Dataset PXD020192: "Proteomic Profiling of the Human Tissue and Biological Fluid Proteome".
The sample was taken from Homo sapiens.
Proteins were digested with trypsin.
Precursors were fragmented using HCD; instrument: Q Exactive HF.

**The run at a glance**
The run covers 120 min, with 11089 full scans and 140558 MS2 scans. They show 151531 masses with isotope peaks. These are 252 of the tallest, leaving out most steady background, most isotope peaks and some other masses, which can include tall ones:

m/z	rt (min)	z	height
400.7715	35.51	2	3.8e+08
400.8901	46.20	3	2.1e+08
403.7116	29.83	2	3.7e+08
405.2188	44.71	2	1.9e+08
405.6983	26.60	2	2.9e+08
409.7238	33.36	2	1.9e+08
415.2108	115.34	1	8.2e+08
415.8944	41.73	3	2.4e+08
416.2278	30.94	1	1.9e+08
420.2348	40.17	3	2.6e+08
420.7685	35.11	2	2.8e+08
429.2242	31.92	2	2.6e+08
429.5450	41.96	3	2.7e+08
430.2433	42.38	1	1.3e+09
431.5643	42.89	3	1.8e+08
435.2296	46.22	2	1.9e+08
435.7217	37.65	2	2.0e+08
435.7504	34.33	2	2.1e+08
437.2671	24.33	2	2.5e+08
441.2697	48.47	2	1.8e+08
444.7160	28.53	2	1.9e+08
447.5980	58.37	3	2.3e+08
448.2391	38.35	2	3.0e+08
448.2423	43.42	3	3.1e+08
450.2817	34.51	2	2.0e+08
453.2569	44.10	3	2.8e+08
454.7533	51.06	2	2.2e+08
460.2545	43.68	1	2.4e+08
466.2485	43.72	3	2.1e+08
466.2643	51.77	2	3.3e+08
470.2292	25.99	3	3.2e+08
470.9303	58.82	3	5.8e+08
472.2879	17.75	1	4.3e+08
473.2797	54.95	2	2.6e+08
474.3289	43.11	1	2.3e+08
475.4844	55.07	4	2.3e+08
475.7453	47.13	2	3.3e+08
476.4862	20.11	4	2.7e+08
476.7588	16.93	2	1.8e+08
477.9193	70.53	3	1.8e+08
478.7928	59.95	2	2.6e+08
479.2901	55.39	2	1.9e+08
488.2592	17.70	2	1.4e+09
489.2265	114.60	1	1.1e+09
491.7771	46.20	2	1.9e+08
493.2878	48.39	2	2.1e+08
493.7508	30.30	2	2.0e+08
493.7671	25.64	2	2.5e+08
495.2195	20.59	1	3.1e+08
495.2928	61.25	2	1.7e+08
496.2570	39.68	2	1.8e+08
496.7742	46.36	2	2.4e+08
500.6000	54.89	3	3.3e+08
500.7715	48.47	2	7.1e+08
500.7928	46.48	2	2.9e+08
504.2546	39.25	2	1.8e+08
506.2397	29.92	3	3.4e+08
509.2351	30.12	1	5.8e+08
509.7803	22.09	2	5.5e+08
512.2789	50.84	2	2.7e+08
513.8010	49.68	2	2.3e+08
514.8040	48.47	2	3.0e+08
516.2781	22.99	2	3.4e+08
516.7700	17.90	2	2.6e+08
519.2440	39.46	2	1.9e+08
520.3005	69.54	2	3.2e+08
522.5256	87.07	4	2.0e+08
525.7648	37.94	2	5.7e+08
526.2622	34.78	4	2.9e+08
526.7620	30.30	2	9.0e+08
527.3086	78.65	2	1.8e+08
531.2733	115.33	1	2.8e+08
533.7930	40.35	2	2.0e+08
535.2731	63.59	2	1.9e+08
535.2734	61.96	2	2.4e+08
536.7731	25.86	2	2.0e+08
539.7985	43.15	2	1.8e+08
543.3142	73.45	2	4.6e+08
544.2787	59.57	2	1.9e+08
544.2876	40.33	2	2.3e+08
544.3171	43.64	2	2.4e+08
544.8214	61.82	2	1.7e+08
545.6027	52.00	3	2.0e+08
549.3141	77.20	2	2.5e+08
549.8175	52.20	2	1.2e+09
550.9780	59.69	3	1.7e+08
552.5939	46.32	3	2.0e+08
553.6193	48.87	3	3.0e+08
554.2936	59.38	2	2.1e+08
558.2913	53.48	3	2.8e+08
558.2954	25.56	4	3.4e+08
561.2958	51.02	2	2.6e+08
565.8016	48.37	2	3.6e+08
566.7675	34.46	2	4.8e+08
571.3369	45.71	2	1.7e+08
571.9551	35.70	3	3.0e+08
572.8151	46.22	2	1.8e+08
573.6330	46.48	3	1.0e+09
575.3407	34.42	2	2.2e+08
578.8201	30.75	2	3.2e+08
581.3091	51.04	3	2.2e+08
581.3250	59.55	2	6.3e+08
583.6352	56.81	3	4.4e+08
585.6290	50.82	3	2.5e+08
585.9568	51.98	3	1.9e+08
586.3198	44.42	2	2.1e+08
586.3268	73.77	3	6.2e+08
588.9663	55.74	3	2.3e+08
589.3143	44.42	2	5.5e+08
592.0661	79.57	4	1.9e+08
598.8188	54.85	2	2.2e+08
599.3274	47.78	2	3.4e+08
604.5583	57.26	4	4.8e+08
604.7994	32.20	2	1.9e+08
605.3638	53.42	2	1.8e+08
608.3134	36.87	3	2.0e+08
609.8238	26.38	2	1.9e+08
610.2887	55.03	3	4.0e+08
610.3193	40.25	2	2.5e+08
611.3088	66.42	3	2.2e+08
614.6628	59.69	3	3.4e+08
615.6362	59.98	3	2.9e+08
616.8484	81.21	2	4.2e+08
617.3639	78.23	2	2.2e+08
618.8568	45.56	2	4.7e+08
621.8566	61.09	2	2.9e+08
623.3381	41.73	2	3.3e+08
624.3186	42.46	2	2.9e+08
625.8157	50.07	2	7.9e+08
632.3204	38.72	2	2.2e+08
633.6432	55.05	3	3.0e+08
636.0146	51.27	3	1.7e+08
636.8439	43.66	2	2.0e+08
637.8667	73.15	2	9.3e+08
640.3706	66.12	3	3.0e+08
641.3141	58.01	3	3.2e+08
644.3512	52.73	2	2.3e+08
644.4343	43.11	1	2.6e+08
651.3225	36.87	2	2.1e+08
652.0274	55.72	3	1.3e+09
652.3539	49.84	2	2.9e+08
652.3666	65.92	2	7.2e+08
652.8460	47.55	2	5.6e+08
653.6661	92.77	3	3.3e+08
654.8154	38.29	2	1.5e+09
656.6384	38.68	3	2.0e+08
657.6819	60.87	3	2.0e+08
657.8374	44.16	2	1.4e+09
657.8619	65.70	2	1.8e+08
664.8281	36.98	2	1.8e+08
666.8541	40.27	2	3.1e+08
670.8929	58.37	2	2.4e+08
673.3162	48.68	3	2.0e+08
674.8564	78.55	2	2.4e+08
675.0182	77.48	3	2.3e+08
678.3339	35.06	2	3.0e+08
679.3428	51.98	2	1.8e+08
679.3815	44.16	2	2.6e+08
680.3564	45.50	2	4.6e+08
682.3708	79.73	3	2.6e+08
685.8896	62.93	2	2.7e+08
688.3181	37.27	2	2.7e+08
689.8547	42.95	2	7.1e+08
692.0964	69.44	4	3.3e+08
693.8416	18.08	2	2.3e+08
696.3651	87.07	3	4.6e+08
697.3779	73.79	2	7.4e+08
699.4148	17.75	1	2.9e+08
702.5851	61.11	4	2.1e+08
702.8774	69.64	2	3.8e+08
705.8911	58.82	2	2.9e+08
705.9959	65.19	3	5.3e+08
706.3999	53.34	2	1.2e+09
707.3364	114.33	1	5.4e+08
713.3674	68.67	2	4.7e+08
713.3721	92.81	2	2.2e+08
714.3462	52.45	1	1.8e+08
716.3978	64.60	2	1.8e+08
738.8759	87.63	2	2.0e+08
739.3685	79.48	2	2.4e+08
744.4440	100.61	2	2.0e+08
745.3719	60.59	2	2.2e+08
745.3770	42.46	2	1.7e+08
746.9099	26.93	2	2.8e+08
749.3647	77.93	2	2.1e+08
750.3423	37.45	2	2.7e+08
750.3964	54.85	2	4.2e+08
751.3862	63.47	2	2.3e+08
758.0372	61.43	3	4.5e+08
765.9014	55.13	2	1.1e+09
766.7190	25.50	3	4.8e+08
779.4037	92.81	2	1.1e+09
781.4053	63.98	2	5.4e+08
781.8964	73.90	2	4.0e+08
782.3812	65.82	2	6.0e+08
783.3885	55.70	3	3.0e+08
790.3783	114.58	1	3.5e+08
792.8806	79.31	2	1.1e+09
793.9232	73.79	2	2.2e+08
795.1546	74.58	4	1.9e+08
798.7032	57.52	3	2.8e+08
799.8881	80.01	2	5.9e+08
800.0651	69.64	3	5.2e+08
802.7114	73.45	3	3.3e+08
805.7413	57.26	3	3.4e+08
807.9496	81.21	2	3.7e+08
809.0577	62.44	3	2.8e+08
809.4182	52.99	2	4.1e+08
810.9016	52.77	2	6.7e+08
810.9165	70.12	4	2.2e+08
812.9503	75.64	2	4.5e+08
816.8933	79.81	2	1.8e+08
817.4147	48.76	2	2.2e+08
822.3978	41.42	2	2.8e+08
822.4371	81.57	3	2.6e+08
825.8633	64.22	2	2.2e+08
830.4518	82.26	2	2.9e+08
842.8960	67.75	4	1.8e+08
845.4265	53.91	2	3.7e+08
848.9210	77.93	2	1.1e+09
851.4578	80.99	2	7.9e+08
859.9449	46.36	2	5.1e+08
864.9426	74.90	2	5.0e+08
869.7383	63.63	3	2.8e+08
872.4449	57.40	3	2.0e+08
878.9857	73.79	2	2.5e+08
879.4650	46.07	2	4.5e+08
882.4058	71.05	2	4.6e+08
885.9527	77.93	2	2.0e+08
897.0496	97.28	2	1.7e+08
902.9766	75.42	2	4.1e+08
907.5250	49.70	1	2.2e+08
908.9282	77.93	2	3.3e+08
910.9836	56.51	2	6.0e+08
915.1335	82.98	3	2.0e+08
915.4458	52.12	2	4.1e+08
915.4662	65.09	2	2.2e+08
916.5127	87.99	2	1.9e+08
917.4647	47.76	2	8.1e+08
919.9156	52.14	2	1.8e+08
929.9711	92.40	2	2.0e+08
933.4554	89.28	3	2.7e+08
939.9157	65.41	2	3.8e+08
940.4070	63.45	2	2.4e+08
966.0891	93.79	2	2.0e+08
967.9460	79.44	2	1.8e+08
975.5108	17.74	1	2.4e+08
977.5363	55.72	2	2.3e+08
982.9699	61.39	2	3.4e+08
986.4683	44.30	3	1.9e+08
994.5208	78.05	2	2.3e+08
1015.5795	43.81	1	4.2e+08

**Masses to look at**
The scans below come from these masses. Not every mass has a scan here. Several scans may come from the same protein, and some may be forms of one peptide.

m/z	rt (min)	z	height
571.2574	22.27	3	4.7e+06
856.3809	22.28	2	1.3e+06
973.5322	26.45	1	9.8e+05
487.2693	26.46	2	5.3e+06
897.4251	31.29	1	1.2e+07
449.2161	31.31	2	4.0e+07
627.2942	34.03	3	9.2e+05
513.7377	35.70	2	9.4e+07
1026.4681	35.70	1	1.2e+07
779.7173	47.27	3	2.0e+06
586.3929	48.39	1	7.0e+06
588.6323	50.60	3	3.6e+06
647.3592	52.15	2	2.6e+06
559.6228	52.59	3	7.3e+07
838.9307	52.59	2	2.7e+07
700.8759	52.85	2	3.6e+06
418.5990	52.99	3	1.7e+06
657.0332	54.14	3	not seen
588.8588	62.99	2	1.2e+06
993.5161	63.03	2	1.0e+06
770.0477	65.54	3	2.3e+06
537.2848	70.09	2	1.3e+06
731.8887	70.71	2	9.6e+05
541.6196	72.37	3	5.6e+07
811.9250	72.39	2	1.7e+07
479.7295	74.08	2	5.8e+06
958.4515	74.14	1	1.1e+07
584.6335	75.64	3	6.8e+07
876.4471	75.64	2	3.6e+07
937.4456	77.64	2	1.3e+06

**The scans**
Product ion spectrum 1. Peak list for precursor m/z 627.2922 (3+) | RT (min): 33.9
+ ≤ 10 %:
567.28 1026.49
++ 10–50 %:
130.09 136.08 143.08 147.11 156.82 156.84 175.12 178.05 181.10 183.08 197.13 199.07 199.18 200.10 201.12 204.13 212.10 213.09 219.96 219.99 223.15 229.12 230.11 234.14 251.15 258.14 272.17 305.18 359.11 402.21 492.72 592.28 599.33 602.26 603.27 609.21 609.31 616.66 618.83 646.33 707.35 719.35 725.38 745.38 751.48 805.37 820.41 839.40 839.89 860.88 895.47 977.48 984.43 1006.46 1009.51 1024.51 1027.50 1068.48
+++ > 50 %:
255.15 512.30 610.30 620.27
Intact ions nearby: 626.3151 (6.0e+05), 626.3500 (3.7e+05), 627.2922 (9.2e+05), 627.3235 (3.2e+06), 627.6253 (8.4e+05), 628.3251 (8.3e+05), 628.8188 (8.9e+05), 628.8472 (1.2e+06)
Peak labels:
147.11	y1
620.27	y5
719.35	y6
1068.48	y9
603.27	y10²⁺
805.37	y13²⁺
143.08	b2
130.09	y1-NH3
258.14	y2-H2O
602.26	y5-H2O
860.88	y14-NH3²⁺
Hits:
1) AAQEFKHDSFVPC(cam)SEK: 90%
Source protein: ARF GTPase-activating protein GIT1 (GIT1, Q9Y2X7)

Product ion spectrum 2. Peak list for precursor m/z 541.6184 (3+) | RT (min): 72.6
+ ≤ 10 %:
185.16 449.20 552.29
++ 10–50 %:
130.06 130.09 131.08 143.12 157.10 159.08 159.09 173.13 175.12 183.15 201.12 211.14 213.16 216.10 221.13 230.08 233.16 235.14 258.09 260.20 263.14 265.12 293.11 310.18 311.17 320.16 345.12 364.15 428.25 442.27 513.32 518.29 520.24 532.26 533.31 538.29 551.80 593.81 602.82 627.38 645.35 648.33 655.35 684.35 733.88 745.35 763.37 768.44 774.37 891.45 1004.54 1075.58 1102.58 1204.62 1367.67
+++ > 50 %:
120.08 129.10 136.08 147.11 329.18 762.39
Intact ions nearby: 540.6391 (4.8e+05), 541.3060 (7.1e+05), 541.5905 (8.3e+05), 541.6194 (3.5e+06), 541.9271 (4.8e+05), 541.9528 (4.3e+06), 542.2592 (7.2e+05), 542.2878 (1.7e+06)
Peak labels:
147.11	y1
260.20	y2
533.31	y4
648.33	y5
763.37	y6
891.45	y7
1004.54	y8
1075.58	y9
538.29	y9²⁺
1204.62	y10
602.82	y10²⁺
1367.67	y11
684.35	y11²⁺
733.88	y12²⁺
762.39	y13²⁺
157.10	b2
130.09	y1-NH3
745.35	y6-H2O
593.81	y10-H2O²⁺
129.10	a2
235.14	VY-CO internal
263.14	VY internal
265.12	YE-CO internal
293.11	YE internal
320.16	GVY internal
364.15	YEA internal
428.25	ALKD internal
442.27	EALK internal
449.20	GVYE internal
136.08	Imm-Y
159.09	Imm-W
Hits:
1) VGVYEALKDDSWLK: 99%
Source protein: Malate dehydrogenase, cytoplasmic (MDH1, P40925)

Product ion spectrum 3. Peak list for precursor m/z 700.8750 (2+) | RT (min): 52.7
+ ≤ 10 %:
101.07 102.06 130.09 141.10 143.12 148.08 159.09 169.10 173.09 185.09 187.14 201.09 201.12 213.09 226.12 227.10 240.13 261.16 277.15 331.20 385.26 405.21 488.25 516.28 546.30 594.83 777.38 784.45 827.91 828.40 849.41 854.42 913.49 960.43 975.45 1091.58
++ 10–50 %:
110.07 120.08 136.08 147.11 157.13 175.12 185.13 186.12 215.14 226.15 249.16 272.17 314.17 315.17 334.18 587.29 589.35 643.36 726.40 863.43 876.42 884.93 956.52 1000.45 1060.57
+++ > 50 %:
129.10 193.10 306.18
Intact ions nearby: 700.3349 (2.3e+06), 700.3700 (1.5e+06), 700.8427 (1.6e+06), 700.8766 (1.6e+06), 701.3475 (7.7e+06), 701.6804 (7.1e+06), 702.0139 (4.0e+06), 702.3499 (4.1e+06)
Peak labels:
315.17	y3
784.45	y7
913.49	y8
1060.57	y9
594.83	y10²⁺
643.36	y11²⁺
213.09	b2
488.25	b4
201.09	y2-NH3
185.09	a2
101.07	Imm-Q
102.06	Imm-E
120.08	Imm-F
Hits:
1) DPKFEVIEKPQA: 85%
Source protein: ATP synthase peripheral stalk subunit F6, mitochondrial (ATP5PF, P18859)

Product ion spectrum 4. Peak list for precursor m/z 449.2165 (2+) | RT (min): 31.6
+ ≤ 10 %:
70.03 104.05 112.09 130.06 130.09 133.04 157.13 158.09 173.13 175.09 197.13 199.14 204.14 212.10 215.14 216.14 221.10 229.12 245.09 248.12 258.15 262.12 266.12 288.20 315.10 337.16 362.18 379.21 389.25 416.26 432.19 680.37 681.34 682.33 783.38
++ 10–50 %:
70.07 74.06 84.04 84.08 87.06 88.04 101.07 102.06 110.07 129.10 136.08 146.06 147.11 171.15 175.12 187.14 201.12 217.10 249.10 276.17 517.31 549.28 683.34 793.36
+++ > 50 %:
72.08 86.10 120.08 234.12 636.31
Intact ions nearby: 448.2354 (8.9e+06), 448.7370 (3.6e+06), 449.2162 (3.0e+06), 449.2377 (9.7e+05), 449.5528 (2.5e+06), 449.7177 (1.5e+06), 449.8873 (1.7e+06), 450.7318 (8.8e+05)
Peak labels:
175.12	y1
276.17	y2
389.25	y3
549.28	y4
636.31	y5
783.38	y6
262.12	b2
158.09	y1-NH3
245.09	b2-NH3
87.06	a1
234.12	a2
74.06	Imm-T
86.10	Imm-L/I
112.09	Imm-R-NH3
120.08	Imm-F
133.04	Imm-C(cam)
Hits:
1) NFSC(cam)LTR: 99%
Source protein: Malate dehydrogenase, cytoplasmic (MDH1, P40925)

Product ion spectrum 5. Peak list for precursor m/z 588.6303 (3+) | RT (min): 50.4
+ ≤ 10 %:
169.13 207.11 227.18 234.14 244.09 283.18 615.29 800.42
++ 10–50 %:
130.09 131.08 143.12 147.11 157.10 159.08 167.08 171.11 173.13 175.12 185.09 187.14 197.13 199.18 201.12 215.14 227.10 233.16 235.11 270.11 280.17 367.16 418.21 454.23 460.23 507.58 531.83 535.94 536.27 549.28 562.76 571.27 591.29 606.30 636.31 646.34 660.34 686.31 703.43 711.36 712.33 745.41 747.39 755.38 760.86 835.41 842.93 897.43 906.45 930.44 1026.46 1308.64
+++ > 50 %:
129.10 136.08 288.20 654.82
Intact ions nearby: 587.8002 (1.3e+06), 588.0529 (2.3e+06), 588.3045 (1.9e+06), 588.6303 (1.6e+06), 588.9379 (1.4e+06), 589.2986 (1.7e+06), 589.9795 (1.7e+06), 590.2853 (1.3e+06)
Relative to scan 4, the neutral mass is about 866.45 Da heavier. The peaks in common include that scan's y1, y4 and y5.
Peak labels:
175.12	y1
549.28	y4
636.31	y5
897.43	y7
1026.46	y8
606.30	y9²⁺
1308.64	y10
654.82	y10²⁺
711.36	y11²⁺
535.94	y13³⁺
159.08	b2
131.08	a2
536.27	y13³⁺ iso1
Hits:
1) SAPSIPK(cam)ENFSC(cam)LTR: 85%
Source protein: Malate dehydrogenase, cytoplasmic (MDH1, P40925)

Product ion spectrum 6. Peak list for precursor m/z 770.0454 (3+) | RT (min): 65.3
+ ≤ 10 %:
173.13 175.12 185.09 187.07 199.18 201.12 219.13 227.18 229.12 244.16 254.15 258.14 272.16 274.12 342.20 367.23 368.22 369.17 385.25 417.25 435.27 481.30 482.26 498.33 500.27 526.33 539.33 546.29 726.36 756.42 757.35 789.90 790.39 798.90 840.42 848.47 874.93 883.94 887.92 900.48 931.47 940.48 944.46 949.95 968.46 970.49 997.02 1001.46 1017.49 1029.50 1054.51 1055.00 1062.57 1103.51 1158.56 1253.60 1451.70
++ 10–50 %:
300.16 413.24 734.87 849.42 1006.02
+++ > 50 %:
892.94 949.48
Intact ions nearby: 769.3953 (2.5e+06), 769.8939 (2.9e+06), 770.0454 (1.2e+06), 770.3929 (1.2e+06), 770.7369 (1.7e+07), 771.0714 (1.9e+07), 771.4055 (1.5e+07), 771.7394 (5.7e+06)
Peak labels:
175.12	y1
1001.46	y9
887.92	y16²⁺
1054.51	y19²⁺
201.12	b2
258.14	b3
798.90	y15-H2O²⁺
173.13	a2
Hits:
1) SLGYLC(cam)GLVSEKGPNSEDLNR: 90%
Source protein: Trafficking protein particle complex subunit 10 (TRAPPC10, P48553)
Looks chimeric with: ADLLLSTQPGREEGSPLELER (3+, m/z 770.74): b2 187.07, b3 300.16, b4 413.24, y3 417.25, b5 526.33, y4 546.29, y6 756.42, y8 900.48, y10 1158.56

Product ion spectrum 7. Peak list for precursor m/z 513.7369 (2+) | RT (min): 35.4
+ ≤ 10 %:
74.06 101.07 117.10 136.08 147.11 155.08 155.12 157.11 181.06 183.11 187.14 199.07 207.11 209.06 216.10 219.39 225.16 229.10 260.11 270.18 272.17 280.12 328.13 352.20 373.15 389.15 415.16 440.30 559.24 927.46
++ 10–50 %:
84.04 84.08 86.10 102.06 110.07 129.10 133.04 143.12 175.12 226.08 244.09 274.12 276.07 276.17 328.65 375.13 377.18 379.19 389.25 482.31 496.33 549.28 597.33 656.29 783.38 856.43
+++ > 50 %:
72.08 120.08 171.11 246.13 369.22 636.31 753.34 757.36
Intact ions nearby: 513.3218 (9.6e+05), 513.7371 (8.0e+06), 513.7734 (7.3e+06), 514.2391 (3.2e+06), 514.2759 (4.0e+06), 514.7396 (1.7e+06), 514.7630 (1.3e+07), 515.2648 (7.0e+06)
Against scan 4, the neutral mass is about 129.04 Da heavier. The peaks in common include that scan's y1, y2, y3, y4, y5 and y6.
Peak labels:
175.12	y1
276.17	y2
389.25	y3
549.28	y4
636.31	y5
783.38	y6
244.09	b2
157.11	y1-H2O
226.08	b2-H2O
373.15	b3-H2O
102.06	a1
216.10	a2
74.06	Imm-T
84.04	Imm-E-H2O
86.10	Imm-L/I
120.08	Imm-F
133.04	Imm-C(cam)
Hits:
1) ENFSC(cam)LTR: 99%
Source protein: Malate dehydrogenase, cytoplasmic (MDH1, P40925)

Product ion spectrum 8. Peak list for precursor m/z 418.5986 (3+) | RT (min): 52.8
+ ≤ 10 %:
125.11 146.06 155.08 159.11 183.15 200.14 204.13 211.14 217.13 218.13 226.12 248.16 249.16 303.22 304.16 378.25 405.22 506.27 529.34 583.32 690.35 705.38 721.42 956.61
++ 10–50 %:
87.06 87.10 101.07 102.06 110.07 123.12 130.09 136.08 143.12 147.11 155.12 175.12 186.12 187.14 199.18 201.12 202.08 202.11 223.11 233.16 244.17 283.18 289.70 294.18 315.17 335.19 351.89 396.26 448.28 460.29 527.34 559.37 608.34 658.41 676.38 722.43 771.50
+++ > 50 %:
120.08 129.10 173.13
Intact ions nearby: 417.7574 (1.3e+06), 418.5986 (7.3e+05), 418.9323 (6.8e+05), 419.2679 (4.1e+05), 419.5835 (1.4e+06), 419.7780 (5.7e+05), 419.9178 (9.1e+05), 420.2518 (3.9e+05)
Peak labels:
147.11	y1
248.16	y2
335.19	y3
448.28	y4
658.41	y6
771.50	y7
956.61	y9
527.34	y10²⁺
351.89	y10³⁺
201.12	b2
129.10	y1-H2O
130.09	y1-NH3
173.13	a2
283.18	PGK internal
396.26	PGKL internal
Hits:
1) LSPGKLPILSTK: 99%
Source protein: Isoform 3 of Microtubule-associated protein 4 (MAP4, P27816-3)

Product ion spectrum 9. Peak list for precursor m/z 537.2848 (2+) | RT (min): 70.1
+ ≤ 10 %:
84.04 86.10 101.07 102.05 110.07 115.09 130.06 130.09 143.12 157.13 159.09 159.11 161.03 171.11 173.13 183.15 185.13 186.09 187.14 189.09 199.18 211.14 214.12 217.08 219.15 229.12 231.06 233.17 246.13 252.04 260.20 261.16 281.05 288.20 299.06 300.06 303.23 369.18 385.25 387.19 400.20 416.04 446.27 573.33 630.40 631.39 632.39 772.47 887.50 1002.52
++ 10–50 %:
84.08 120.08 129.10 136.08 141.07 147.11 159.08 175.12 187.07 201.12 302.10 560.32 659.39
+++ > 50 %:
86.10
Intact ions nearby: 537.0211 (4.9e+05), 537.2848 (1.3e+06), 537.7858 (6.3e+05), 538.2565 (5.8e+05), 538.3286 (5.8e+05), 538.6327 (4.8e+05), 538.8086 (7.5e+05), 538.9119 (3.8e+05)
Peak labels:
147.11	y1
260.20	y2
446.27	y3
560.32	y4
659.39	y5
772.47	y6
887.50	y7
1002.52	y8
187.07	b2
302.10	b3
129.10	y1-H2O
130.09	y1-NH3
159.08	a2
201.12	DI-CO internal
214.12	VN internal
229.12	DI internal
231.06	DD internal
400.20	VNW internal
84.08	Imm-K-NH3
86.10	Imm-L/I
159.09	Imm-W
Hits:
1) ADDIVNWLK: 99%
Source protein: Protein disulfide-isomerase (P4HB, P07237)

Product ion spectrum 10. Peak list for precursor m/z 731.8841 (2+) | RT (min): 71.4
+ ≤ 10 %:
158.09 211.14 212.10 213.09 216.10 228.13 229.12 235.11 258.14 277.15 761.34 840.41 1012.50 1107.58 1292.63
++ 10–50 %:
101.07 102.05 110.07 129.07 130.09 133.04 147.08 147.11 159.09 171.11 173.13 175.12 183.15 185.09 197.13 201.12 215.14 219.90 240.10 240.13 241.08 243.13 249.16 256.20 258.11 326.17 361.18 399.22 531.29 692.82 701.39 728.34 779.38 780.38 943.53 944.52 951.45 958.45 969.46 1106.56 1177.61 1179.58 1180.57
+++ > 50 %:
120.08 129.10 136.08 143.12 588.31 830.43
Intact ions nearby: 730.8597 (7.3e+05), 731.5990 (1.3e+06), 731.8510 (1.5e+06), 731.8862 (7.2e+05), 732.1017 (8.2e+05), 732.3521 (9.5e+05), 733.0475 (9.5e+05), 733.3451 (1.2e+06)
Peak labels:
147.11	y1
951.45	y7
1292.63	y10
171.11	b1
399.22	b3
1179.58	b9
129.10	y1-H2O
130.09	y1-NH3
143.12	a1
256.20	a2
110.07	Imm-H
133.04	Imm-C(cam)
159.09	Imm-W
Hits:
1) (cam)-LLDIAC(cam)WIHHK: 30%
Source protein: Cathepsin D (CTSD, P07339), if the peptide is right

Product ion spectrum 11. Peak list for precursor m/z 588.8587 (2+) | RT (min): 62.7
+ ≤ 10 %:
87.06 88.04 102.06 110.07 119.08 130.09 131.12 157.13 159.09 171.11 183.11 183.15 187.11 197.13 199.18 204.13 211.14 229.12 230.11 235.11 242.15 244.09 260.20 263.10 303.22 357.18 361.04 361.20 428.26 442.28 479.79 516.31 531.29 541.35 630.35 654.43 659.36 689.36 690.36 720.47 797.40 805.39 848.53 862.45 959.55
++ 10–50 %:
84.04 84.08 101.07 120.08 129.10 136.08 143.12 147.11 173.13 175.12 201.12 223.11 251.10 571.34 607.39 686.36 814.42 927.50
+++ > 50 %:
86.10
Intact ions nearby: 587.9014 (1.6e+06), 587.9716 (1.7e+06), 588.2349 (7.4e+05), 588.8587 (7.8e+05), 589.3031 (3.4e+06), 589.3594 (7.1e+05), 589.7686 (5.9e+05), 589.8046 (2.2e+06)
Peak labels:
147.11	y1
260.20	y2
607.39	y5
720.47	y6
848.53	y7
201.12	b2
129.10	y1-H2O
130.09	y1-NH3
183.11	b2-H2O
173.13	a2
84.04	Imm-Q-NH3
84.08	Imm-K-NH3
86.10	Imm-L/I
101.07	Imm-Q
110.07	Imm-H
Hits:
1) VTQQLPHLLK: 85%
Source protein: Protein S100-A13 (S100A13, Q99584)

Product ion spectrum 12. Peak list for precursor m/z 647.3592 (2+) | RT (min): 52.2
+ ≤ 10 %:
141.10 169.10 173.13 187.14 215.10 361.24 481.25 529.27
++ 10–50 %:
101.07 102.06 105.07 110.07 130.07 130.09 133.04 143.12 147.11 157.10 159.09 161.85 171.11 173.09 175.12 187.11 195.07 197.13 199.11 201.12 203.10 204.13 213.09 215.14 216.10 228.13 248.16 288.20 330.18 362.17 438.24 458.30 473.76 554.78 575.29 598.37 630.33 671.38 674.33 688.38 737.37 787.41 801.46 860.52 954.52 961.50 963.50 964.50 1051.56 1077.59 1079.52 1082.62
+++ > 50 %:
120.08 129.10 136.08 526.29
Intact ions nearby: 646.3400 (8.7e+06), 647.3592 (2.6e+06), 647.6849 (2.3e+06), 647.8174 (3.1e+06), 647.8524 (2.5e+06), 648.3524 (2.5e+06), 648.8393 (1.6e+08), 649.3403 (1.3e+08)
Peak labels: none made
Hits: no confident match

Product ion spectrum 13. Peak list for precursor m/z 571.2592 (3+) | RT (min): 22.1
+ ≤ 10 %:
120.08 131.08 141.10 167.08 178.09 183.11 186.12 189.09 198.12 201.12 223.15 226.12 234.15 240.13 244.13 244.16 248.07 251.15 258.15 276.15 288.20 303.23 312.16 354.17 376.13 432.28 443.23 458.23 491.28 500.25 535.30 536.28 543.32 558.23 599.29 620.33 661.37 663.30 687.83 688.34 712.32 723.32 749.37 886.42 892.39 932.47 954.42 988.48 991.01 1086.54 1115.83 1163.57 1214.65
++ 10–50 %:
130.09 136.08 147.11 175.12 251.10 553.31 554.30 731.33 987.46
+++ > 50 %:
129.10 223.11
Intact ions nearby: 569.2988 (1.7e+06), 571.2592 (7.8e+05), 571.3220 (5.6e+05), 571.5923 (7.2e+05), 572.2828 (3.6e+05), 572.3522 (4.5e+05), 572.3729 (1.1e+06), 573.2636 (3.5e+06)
Peak labels:
147.11	y1
276.15	y2
620.33	y6
749.37	y7
886.42	y8
987.46	y9
1086.54	y10
687.83	y12²⁺
731.33	y13²⁺
251.10	b2
129.10	y1-H2O
130.09	y1-NH3
258.15	y2-H2O
599.29	y11-NH3²⁺
223.11	a2
183.11	VT-H2O internal
189.09	ST internal
201.12	VT internal
248.07	SC(cam) internal
376.13	SC(cam)Q internal
136.08	Imm-Y
Hits:
1) SYSC(cam)QVTHEGSTVEK: 99%
Source protein: Immunoglobulin lambda constant 2 (IGLC2, P0DOY2) (or a close relative)

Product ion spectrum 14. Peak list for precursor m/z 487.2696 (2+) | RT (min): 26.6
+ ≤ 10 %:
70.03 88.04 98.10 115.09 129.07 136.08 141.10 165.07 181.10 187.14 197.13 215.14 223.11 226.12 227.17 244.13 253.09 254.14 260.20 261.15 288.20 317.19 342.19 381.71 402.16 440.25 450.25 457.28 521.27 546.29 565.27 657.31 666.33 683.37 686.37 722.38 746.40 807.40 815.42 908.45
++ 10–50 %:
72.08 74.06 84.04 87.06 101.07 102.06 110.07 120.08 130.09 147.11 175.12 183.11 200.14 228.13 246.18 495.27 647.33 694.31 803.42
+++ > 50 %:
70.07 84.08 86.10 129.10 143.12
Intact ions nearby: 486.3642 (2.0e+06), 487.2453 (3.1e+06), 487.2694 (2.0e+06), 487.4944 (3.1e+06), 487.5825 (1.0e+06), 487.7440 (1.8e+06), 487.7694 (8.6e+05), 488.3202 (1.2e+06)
Peak labels:
147.11	y1
246.18	y2
546.29	y5
647.33	y6
746.40	y7
803.42	y8
228.13	b2
129.10	y1-H2O
130.09	y1-NH3
143.12	a1
200.14	a2
402.16	TAND internal
72.08	Imm-V
74.06	Imm-T
84.08	Imm-K-NH3
86.10	Imm-L/I
87.06	Imm-N
88.04	Imm-D
Hits:
1) (cam)-LGVTANDVK: 85%
Source protein: Malate dehydrogenase, cytoplasmic (MDH1, P40925)

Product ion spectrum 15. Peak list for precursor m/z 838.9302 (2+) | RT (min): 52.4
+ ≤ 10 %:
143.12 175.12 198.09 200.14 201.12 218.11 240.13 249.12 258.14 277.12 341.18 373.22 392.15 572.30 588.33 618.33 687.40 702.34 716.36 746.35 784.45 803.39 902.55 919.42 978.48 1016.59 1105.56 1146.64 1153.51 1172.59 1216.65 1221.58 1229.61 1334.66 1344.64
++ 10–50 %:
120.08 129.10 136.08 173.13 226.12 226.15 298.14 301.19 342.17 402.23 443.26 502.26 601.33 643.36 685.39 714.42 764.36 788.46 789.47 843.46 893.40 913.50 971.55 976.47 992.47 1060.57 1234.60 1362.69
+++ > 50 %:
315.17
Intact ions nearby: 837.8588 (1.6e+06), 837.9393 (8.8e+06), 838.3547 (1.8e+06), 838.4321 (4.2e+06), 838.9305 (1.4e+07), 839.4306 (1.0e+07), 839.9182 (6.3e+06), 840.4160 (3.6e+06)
Against scan 3, this peptide measures about 276.11 Da heavier. Recurring here: scan 3's y3, y7, y8, y9 and y11²⁺. Moved by the same mass: that scan's b4 to 764.36 (b6 here).
Peak labels:
218.11	y2
315.17	y3
443.26	y4
572.30	y5
685.39	y6
784.45	y7
913.50	y8
1060.57	y9
643.36	y11²⁺
277.12	b2
392.15	b3
764.36	b6
893.40	b7
992.47	b8
1105.56	b9
1234.60	b10
1362.69	b11
298.14	y3-NH3
746.35	b6-H2O
249.12	a2
226.12	PQ internal
226.15	PK internal
240.13	EK-H2O internal
258.14	EK internal
341.18	DPK internal
373.22	PKF internal
502.26	PKFE internal
601.33	PKFEV internal
714.42	PKFEVI internal
120.08	Imm-F
Hits:
1) FEDPKFEVIEKPQA: 99%
Source protein: ATP synthase peripheral stalk subunit F6, mitochondrial (ATP5PF, P18859)

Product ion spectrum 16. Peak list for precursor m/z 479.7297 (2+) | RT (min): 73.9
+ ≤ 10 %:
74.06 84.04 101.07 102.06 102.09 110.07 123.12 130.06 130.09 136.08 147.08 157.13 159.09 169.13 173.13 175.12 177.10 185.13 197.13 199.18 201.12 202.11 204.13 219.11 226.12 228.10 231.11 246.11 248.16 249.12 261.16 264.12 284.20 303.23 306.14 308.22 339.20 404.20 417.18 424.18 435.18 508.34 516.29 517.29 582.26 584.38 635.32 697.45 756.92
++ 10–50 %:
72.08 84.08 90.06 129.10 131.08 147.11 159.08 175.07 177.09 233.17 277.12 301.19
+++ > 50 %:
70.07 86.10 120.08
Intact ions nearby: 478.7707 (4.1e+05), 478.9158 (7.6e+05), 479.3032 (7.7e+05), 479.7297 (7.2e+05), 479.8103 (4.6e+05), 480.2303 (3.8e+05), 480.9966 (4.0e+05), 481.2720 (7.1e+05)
Peak labels:
90.06	y1
177.09	y2
264.12	y3
159.08	b2
306.14	b3
435.18	b4
582.26	b5
246.11	y3-H2O
417.18	b4-H2O
131.08	a2
147.08	SS-CO internal
173.13	LS-CO internal
175.07	SS internal
201.12	LS internal
219.11	AF internal
233.17	FL-CO internal
249.12	FE-CO internal
261.16	FL internal
277.12	FE internal
424.18	FEF internal
84.04	Imm-E-H2O
86.10	Imm-L/I
102.06	Imm-E
120.08	Imm-F
Hits:
1) SAFEFLSSA: 99%
Source protein: Malate dehydrogenase, cytoplasmic (MDH1, P40925)

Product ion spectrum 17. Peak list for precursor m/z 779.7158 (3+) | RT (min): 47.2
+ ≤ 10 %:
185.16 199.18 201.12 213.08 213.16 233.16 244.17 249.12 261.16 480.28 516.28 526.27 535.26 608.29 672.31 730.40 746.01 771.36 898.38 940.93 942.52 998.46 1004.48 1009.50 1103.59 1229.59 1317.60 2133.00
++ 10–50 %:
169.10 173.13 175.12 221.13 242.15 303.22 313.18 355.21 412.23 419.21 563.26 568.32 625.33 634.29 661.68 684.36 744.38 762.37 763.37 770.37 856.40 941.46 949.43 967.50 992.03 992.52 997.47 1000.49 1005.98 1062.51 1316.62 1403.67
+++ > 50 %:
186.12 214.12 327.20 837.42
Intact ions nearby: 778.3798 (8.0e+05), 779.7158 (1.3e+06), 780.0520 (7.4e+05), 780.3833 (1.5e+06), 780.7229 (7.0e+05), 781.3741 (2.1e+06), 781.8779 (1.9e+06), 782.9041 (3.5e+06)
Peak labels:
412.23	y3
526.27	y4
625.33	y5
837.42	y7
419.21	y7²⁺
1000.49	y8
1229.59	y10
1316.62	y11
1403.67	y12
856.40	y15²⁺
949.43	y16²⁺
1005.98	y17²⁺
1062.51	y18²⁺
214.12	b2
327.20	b3
201.12	y2-NH3
940.93	y16-NH3²⁺
997.47	y17-NH3²⁺
1004.48	b9-NH3
186.12	a2
185.16	VI-CO internal
213.08	PD internal
213.16	VI internal
Hits:
1) NVIIWGNHSSTQYPDVNH(cam)AK: 65%
2) NVIIWGNHSSTQYPDVNHAK(cam): 5%
Too few site-determining ions to place the modification firmly.
Source protein: Malate dehydrogenase, cytoplasmic (MDH1, P40925), if the peptide is right

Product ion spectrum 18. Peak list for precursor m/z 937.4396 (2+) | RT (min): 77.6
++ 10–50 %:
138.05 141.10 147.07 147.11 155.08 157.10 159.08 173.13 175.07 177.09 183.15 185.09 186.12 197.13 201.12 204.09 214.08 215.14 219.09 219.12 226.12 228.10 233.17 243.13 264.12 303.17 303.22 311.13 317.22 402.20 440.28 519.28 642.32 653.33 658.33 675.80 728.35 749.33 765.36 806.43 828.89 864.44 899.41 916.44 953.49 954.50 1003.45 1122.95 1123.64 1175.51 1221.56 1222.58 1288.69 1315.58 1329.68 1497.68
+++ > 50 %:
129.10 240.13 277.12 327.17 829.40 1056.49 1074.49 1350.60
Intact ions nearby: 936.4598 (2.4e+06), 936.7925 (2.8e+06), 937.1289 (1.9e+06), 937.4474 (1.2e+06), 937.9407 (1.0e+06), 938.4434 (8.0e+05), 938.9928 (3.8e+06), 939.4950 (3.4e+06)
Peak labels:
177.09	y2
264.12	y3
653.33	y6
243.13	b2
916.44	b7
1003.45	b8
1074.49	b9
1221.56	b10
1350.60	b11
675.80	b11²⁺
1497.68	b12
749.33	b12²⁺
159.08	y2-H2O
899.41	b7-NH3
1056.49	b9-H2O
215.14	a2
402.20	K(cam)ES internal
Hits:
1) ELTEEK(cam)ESAFEFLSSA: 30%
2) ELTEEKE(cam)SAFEFLSSA: 15%
3) ELTEE(cam)KESAFEFLSSA: 10%
4) ELTE(cam)EKESAFEFLSSA: 10%
Too few site-determining ions to place the modification firmly.
Source protein: Malate dehydrogenase, cytoplasmic (MDH1, P40925), if the peptide is right

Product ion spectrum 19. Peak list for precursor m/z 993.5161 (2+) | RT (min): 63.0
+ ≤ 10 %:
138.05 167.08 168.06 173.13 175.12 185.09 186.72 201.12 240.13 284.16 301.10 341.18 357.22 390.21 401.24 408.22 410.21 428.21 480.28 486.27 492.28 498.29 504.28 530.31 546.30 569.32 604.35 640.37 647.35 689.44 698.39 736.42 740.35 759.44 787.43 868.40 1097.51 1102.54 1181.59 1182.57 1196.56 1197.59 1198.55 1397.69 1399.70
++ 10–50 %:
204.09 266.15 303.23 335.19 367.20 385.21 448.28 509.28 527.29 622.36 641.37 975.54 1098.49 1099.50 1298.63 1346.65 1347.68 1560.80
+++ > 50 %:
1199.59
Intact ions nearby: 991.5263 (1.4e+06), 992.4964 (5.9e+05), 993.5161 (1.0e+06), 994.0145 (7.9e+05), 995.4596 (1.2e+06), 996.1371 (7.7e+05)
Peak labels:
1102.54	y10
1199.59	y11
1346.65	y12
1560.80	y14
240.13	b3
527.29	b6
640.37	b7
787.43	b8
1181.59	y11-H2O
1182.57	y11-NH3
408.22	b5-H2O
509.28	b6-H2O
622.36	b7-H2O
759.44	a8
266.15	PSV-H2O internal
284.16	PSV internal
385.21	PSVT internal
498.29	PSVTL internal
Hits:
1) AAPSVTLFPPSSEELQANK: 90%
Source protein: Immunoglobulin lambda constant 2 (IGLC2, P0DOY2) (or a close relative)

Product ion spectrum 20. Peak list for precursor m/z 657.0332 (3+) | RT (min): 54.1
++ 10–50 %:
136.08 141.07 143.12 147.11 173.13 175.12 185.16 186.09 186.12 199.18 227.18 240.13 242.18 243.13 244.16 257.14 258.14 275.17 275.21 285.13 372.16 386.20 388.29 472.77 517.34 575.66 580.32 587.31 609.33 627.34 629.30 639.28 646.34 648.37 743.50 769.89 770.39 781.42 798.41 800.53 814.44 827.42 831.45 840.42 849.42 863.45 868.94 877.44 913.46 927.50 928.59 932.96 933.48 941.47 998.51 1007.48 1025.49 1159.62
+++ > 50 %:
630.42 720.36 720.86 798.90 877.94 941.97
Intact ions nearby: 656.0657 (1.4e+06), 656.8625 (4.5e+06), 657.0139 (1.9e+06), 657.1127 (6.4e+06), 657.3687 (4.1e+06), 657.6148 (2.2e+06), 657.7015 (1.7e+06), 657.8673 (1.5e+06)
Peak labels: none made
Hits: no peptide assigned
A peptide near this m/z would explain some peaks: IVSRPEELREDDVGTGAGLLEIKK (4+, m/z 656.86): y1 147.11, y2 275.21, y3 388.29, y4 517.34, y5 630.42, y6 743.50, y7 800.53, y9 928.59

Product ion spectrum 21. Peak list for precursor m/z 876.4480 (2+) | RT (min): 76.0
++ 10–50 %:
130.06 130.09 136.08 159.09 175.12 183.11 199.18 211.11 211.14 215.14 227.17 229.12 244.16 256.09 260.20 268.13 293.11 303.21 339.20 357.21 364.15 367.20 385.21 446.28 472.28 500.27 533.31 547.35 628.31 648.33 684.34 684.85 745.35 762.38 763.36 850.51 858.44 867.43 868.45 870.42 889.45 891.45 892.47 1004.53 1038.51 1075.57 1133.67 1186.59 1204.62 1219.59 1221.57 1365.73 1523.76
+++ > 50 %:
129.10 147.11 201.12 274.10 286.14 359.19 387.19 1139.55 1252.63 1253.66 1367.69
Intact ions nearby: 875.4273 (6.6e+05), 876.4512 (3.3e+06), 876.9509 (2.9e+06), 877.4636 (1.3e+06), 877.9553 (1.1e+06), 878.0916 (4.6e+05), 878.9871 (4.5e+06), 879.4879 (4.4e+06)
Against scan 2, this peptide measures about 129.05 Da heavier. Shared peaks include that scan's y6, y7, y8, y9, y10, y11, y11²⁺ and y13²⁺. Shifted by that mass: scan 2's b2 to 286.14 (b3 here).
Peak labels:
147.11	y1
260.20	y2
446.28	y3
533.31	y4
648.33	y5
763.36	y6
891.45	y7
1004.53	y8
1075.57	y9
1204.62	y10
1367.69	y11
684.34	y11²⁺
1523.76	y13
762.38	y13²⁺
229.12	b2
286.14	b3
385.21	b4
1219.59	b11
129.10	y1-H2O
130.09	y1-NH3
745.35	y6-H2O
1186.59	y10-H2O
211.11	b2-H2O
268.13	b3-H2O
367.20	b4-H2O
201.12	a2
357.21	a4
867.43	p-H2O²⁺
293.11	YE internal
364.15	YEA internal
136.08	Imm-Y
159.09	Imm-W
Hits:
1) EVGVYEALKDDSWLK: 99%
Source protein: Malate dehydrogenase, cytoplasmic (MDH1, P40925)

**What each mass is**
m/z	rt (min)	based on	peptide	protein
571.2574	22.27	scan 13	SYSC(cam)QVTHEGSTVEK	IGLC2 (or a close relative)
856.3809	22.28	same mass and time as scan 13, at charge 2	SYSC(cam)QVTHEGSTVEK	IGLC2 (or a close relative)
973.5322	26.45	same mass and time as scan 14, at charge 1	(cam)-LGVTANDVK	MDH1
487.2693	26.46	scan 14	(cam)-LGVTANDVK	MDH1
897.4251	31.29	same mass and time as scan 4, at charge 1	NFSC(cam)LTR	MDH1
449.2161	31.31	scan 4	NFSC(cam)LTR	MDH1
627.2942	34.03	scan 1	AAQEFKHDSFVPC(cam)SEK	GIT1
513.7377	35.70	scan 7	ENFSC(cam)LTR	MDH1
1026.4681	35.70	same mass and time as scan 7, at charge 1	ENFSC(cam)LTR	MDH1
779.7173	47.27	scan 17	NVIIWGNHSSTQYPDVNH(cam)AK (uncertain)	MDH1, if the peptide is right
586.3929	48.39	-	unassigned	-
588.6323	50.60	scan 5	SAPSIPK(cam)ENFSC(cam)LTR	MDH1
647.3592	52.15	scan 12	unassigned	-
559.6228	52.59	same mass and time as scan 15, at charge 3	FEDPKFEVIEKPQA	ATP5PF
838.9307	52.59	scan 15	FEDPKFEVIEKPQA	ATP5PF
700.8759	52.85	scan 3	DPKFEVIEKPQA	ATP5PF
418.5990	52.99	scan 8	LSPGKLPILSTK	MAP4
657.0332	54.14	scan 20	unassigned	-
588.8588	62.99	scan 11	VTQQLPHLLK	S100A13
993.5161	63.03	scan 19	AAPSVTLFPPSSEELQANK	IGLC2 (or a close relative)
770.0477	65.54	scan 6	SLGYLC(cam)GLVSEKGPNSEDLNR	TRAPPC10
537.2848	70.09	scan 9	ADDIVNWLK	P4HB
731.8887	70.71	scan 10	(cam)-LLDIAC(cam)WIHHK (only a guess)	CTSD, if the peptide is right
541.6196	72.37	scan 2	VGVYEALKDDSWLK	MDH1
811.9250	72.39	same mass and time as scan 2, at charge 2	VGVYEALKDDSWLK	MDH1
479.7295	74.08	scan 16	SAFEFLSSA	MDH1
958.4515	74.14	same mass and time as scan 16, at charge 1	SAFEFLSSA	MDH1
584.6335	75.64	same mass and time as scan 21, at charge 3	EVGVYEALKDDSWLK	MDH1
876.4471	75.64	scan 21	EVGVYEALKDDSWLK	MDH1
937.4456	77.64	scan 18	ELTEEK(cam)ESAFEFLSSA (only a guess)	MDH1, if the peptide is right

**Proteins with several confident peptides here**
- Scans 2, 4, 5, 7, 14, 16 and 21: 7 peptides of Malate dehydrogenase, cytoplasmic (MDH1, P40925). These scans cover residues 143-157, 171-179, 206-220 and 326-334 of its 334 residues. Scans 17 and 18 may belong here too.
- Scans 3 and 15: 2 peptides of ATP synthase peripheral stalk subunit F6, mitochondrial (ATP5PF, P18859). These scans cover residues 95-108 of its 108 residues.
- Scans 13 and 19: 2 peptides of Immunoglobulin lambda constant 2 (IGLC2, P0DOY2). These scans cover residues 5-23 and 84-98 of its 106 residues. Each could also come from a close relative.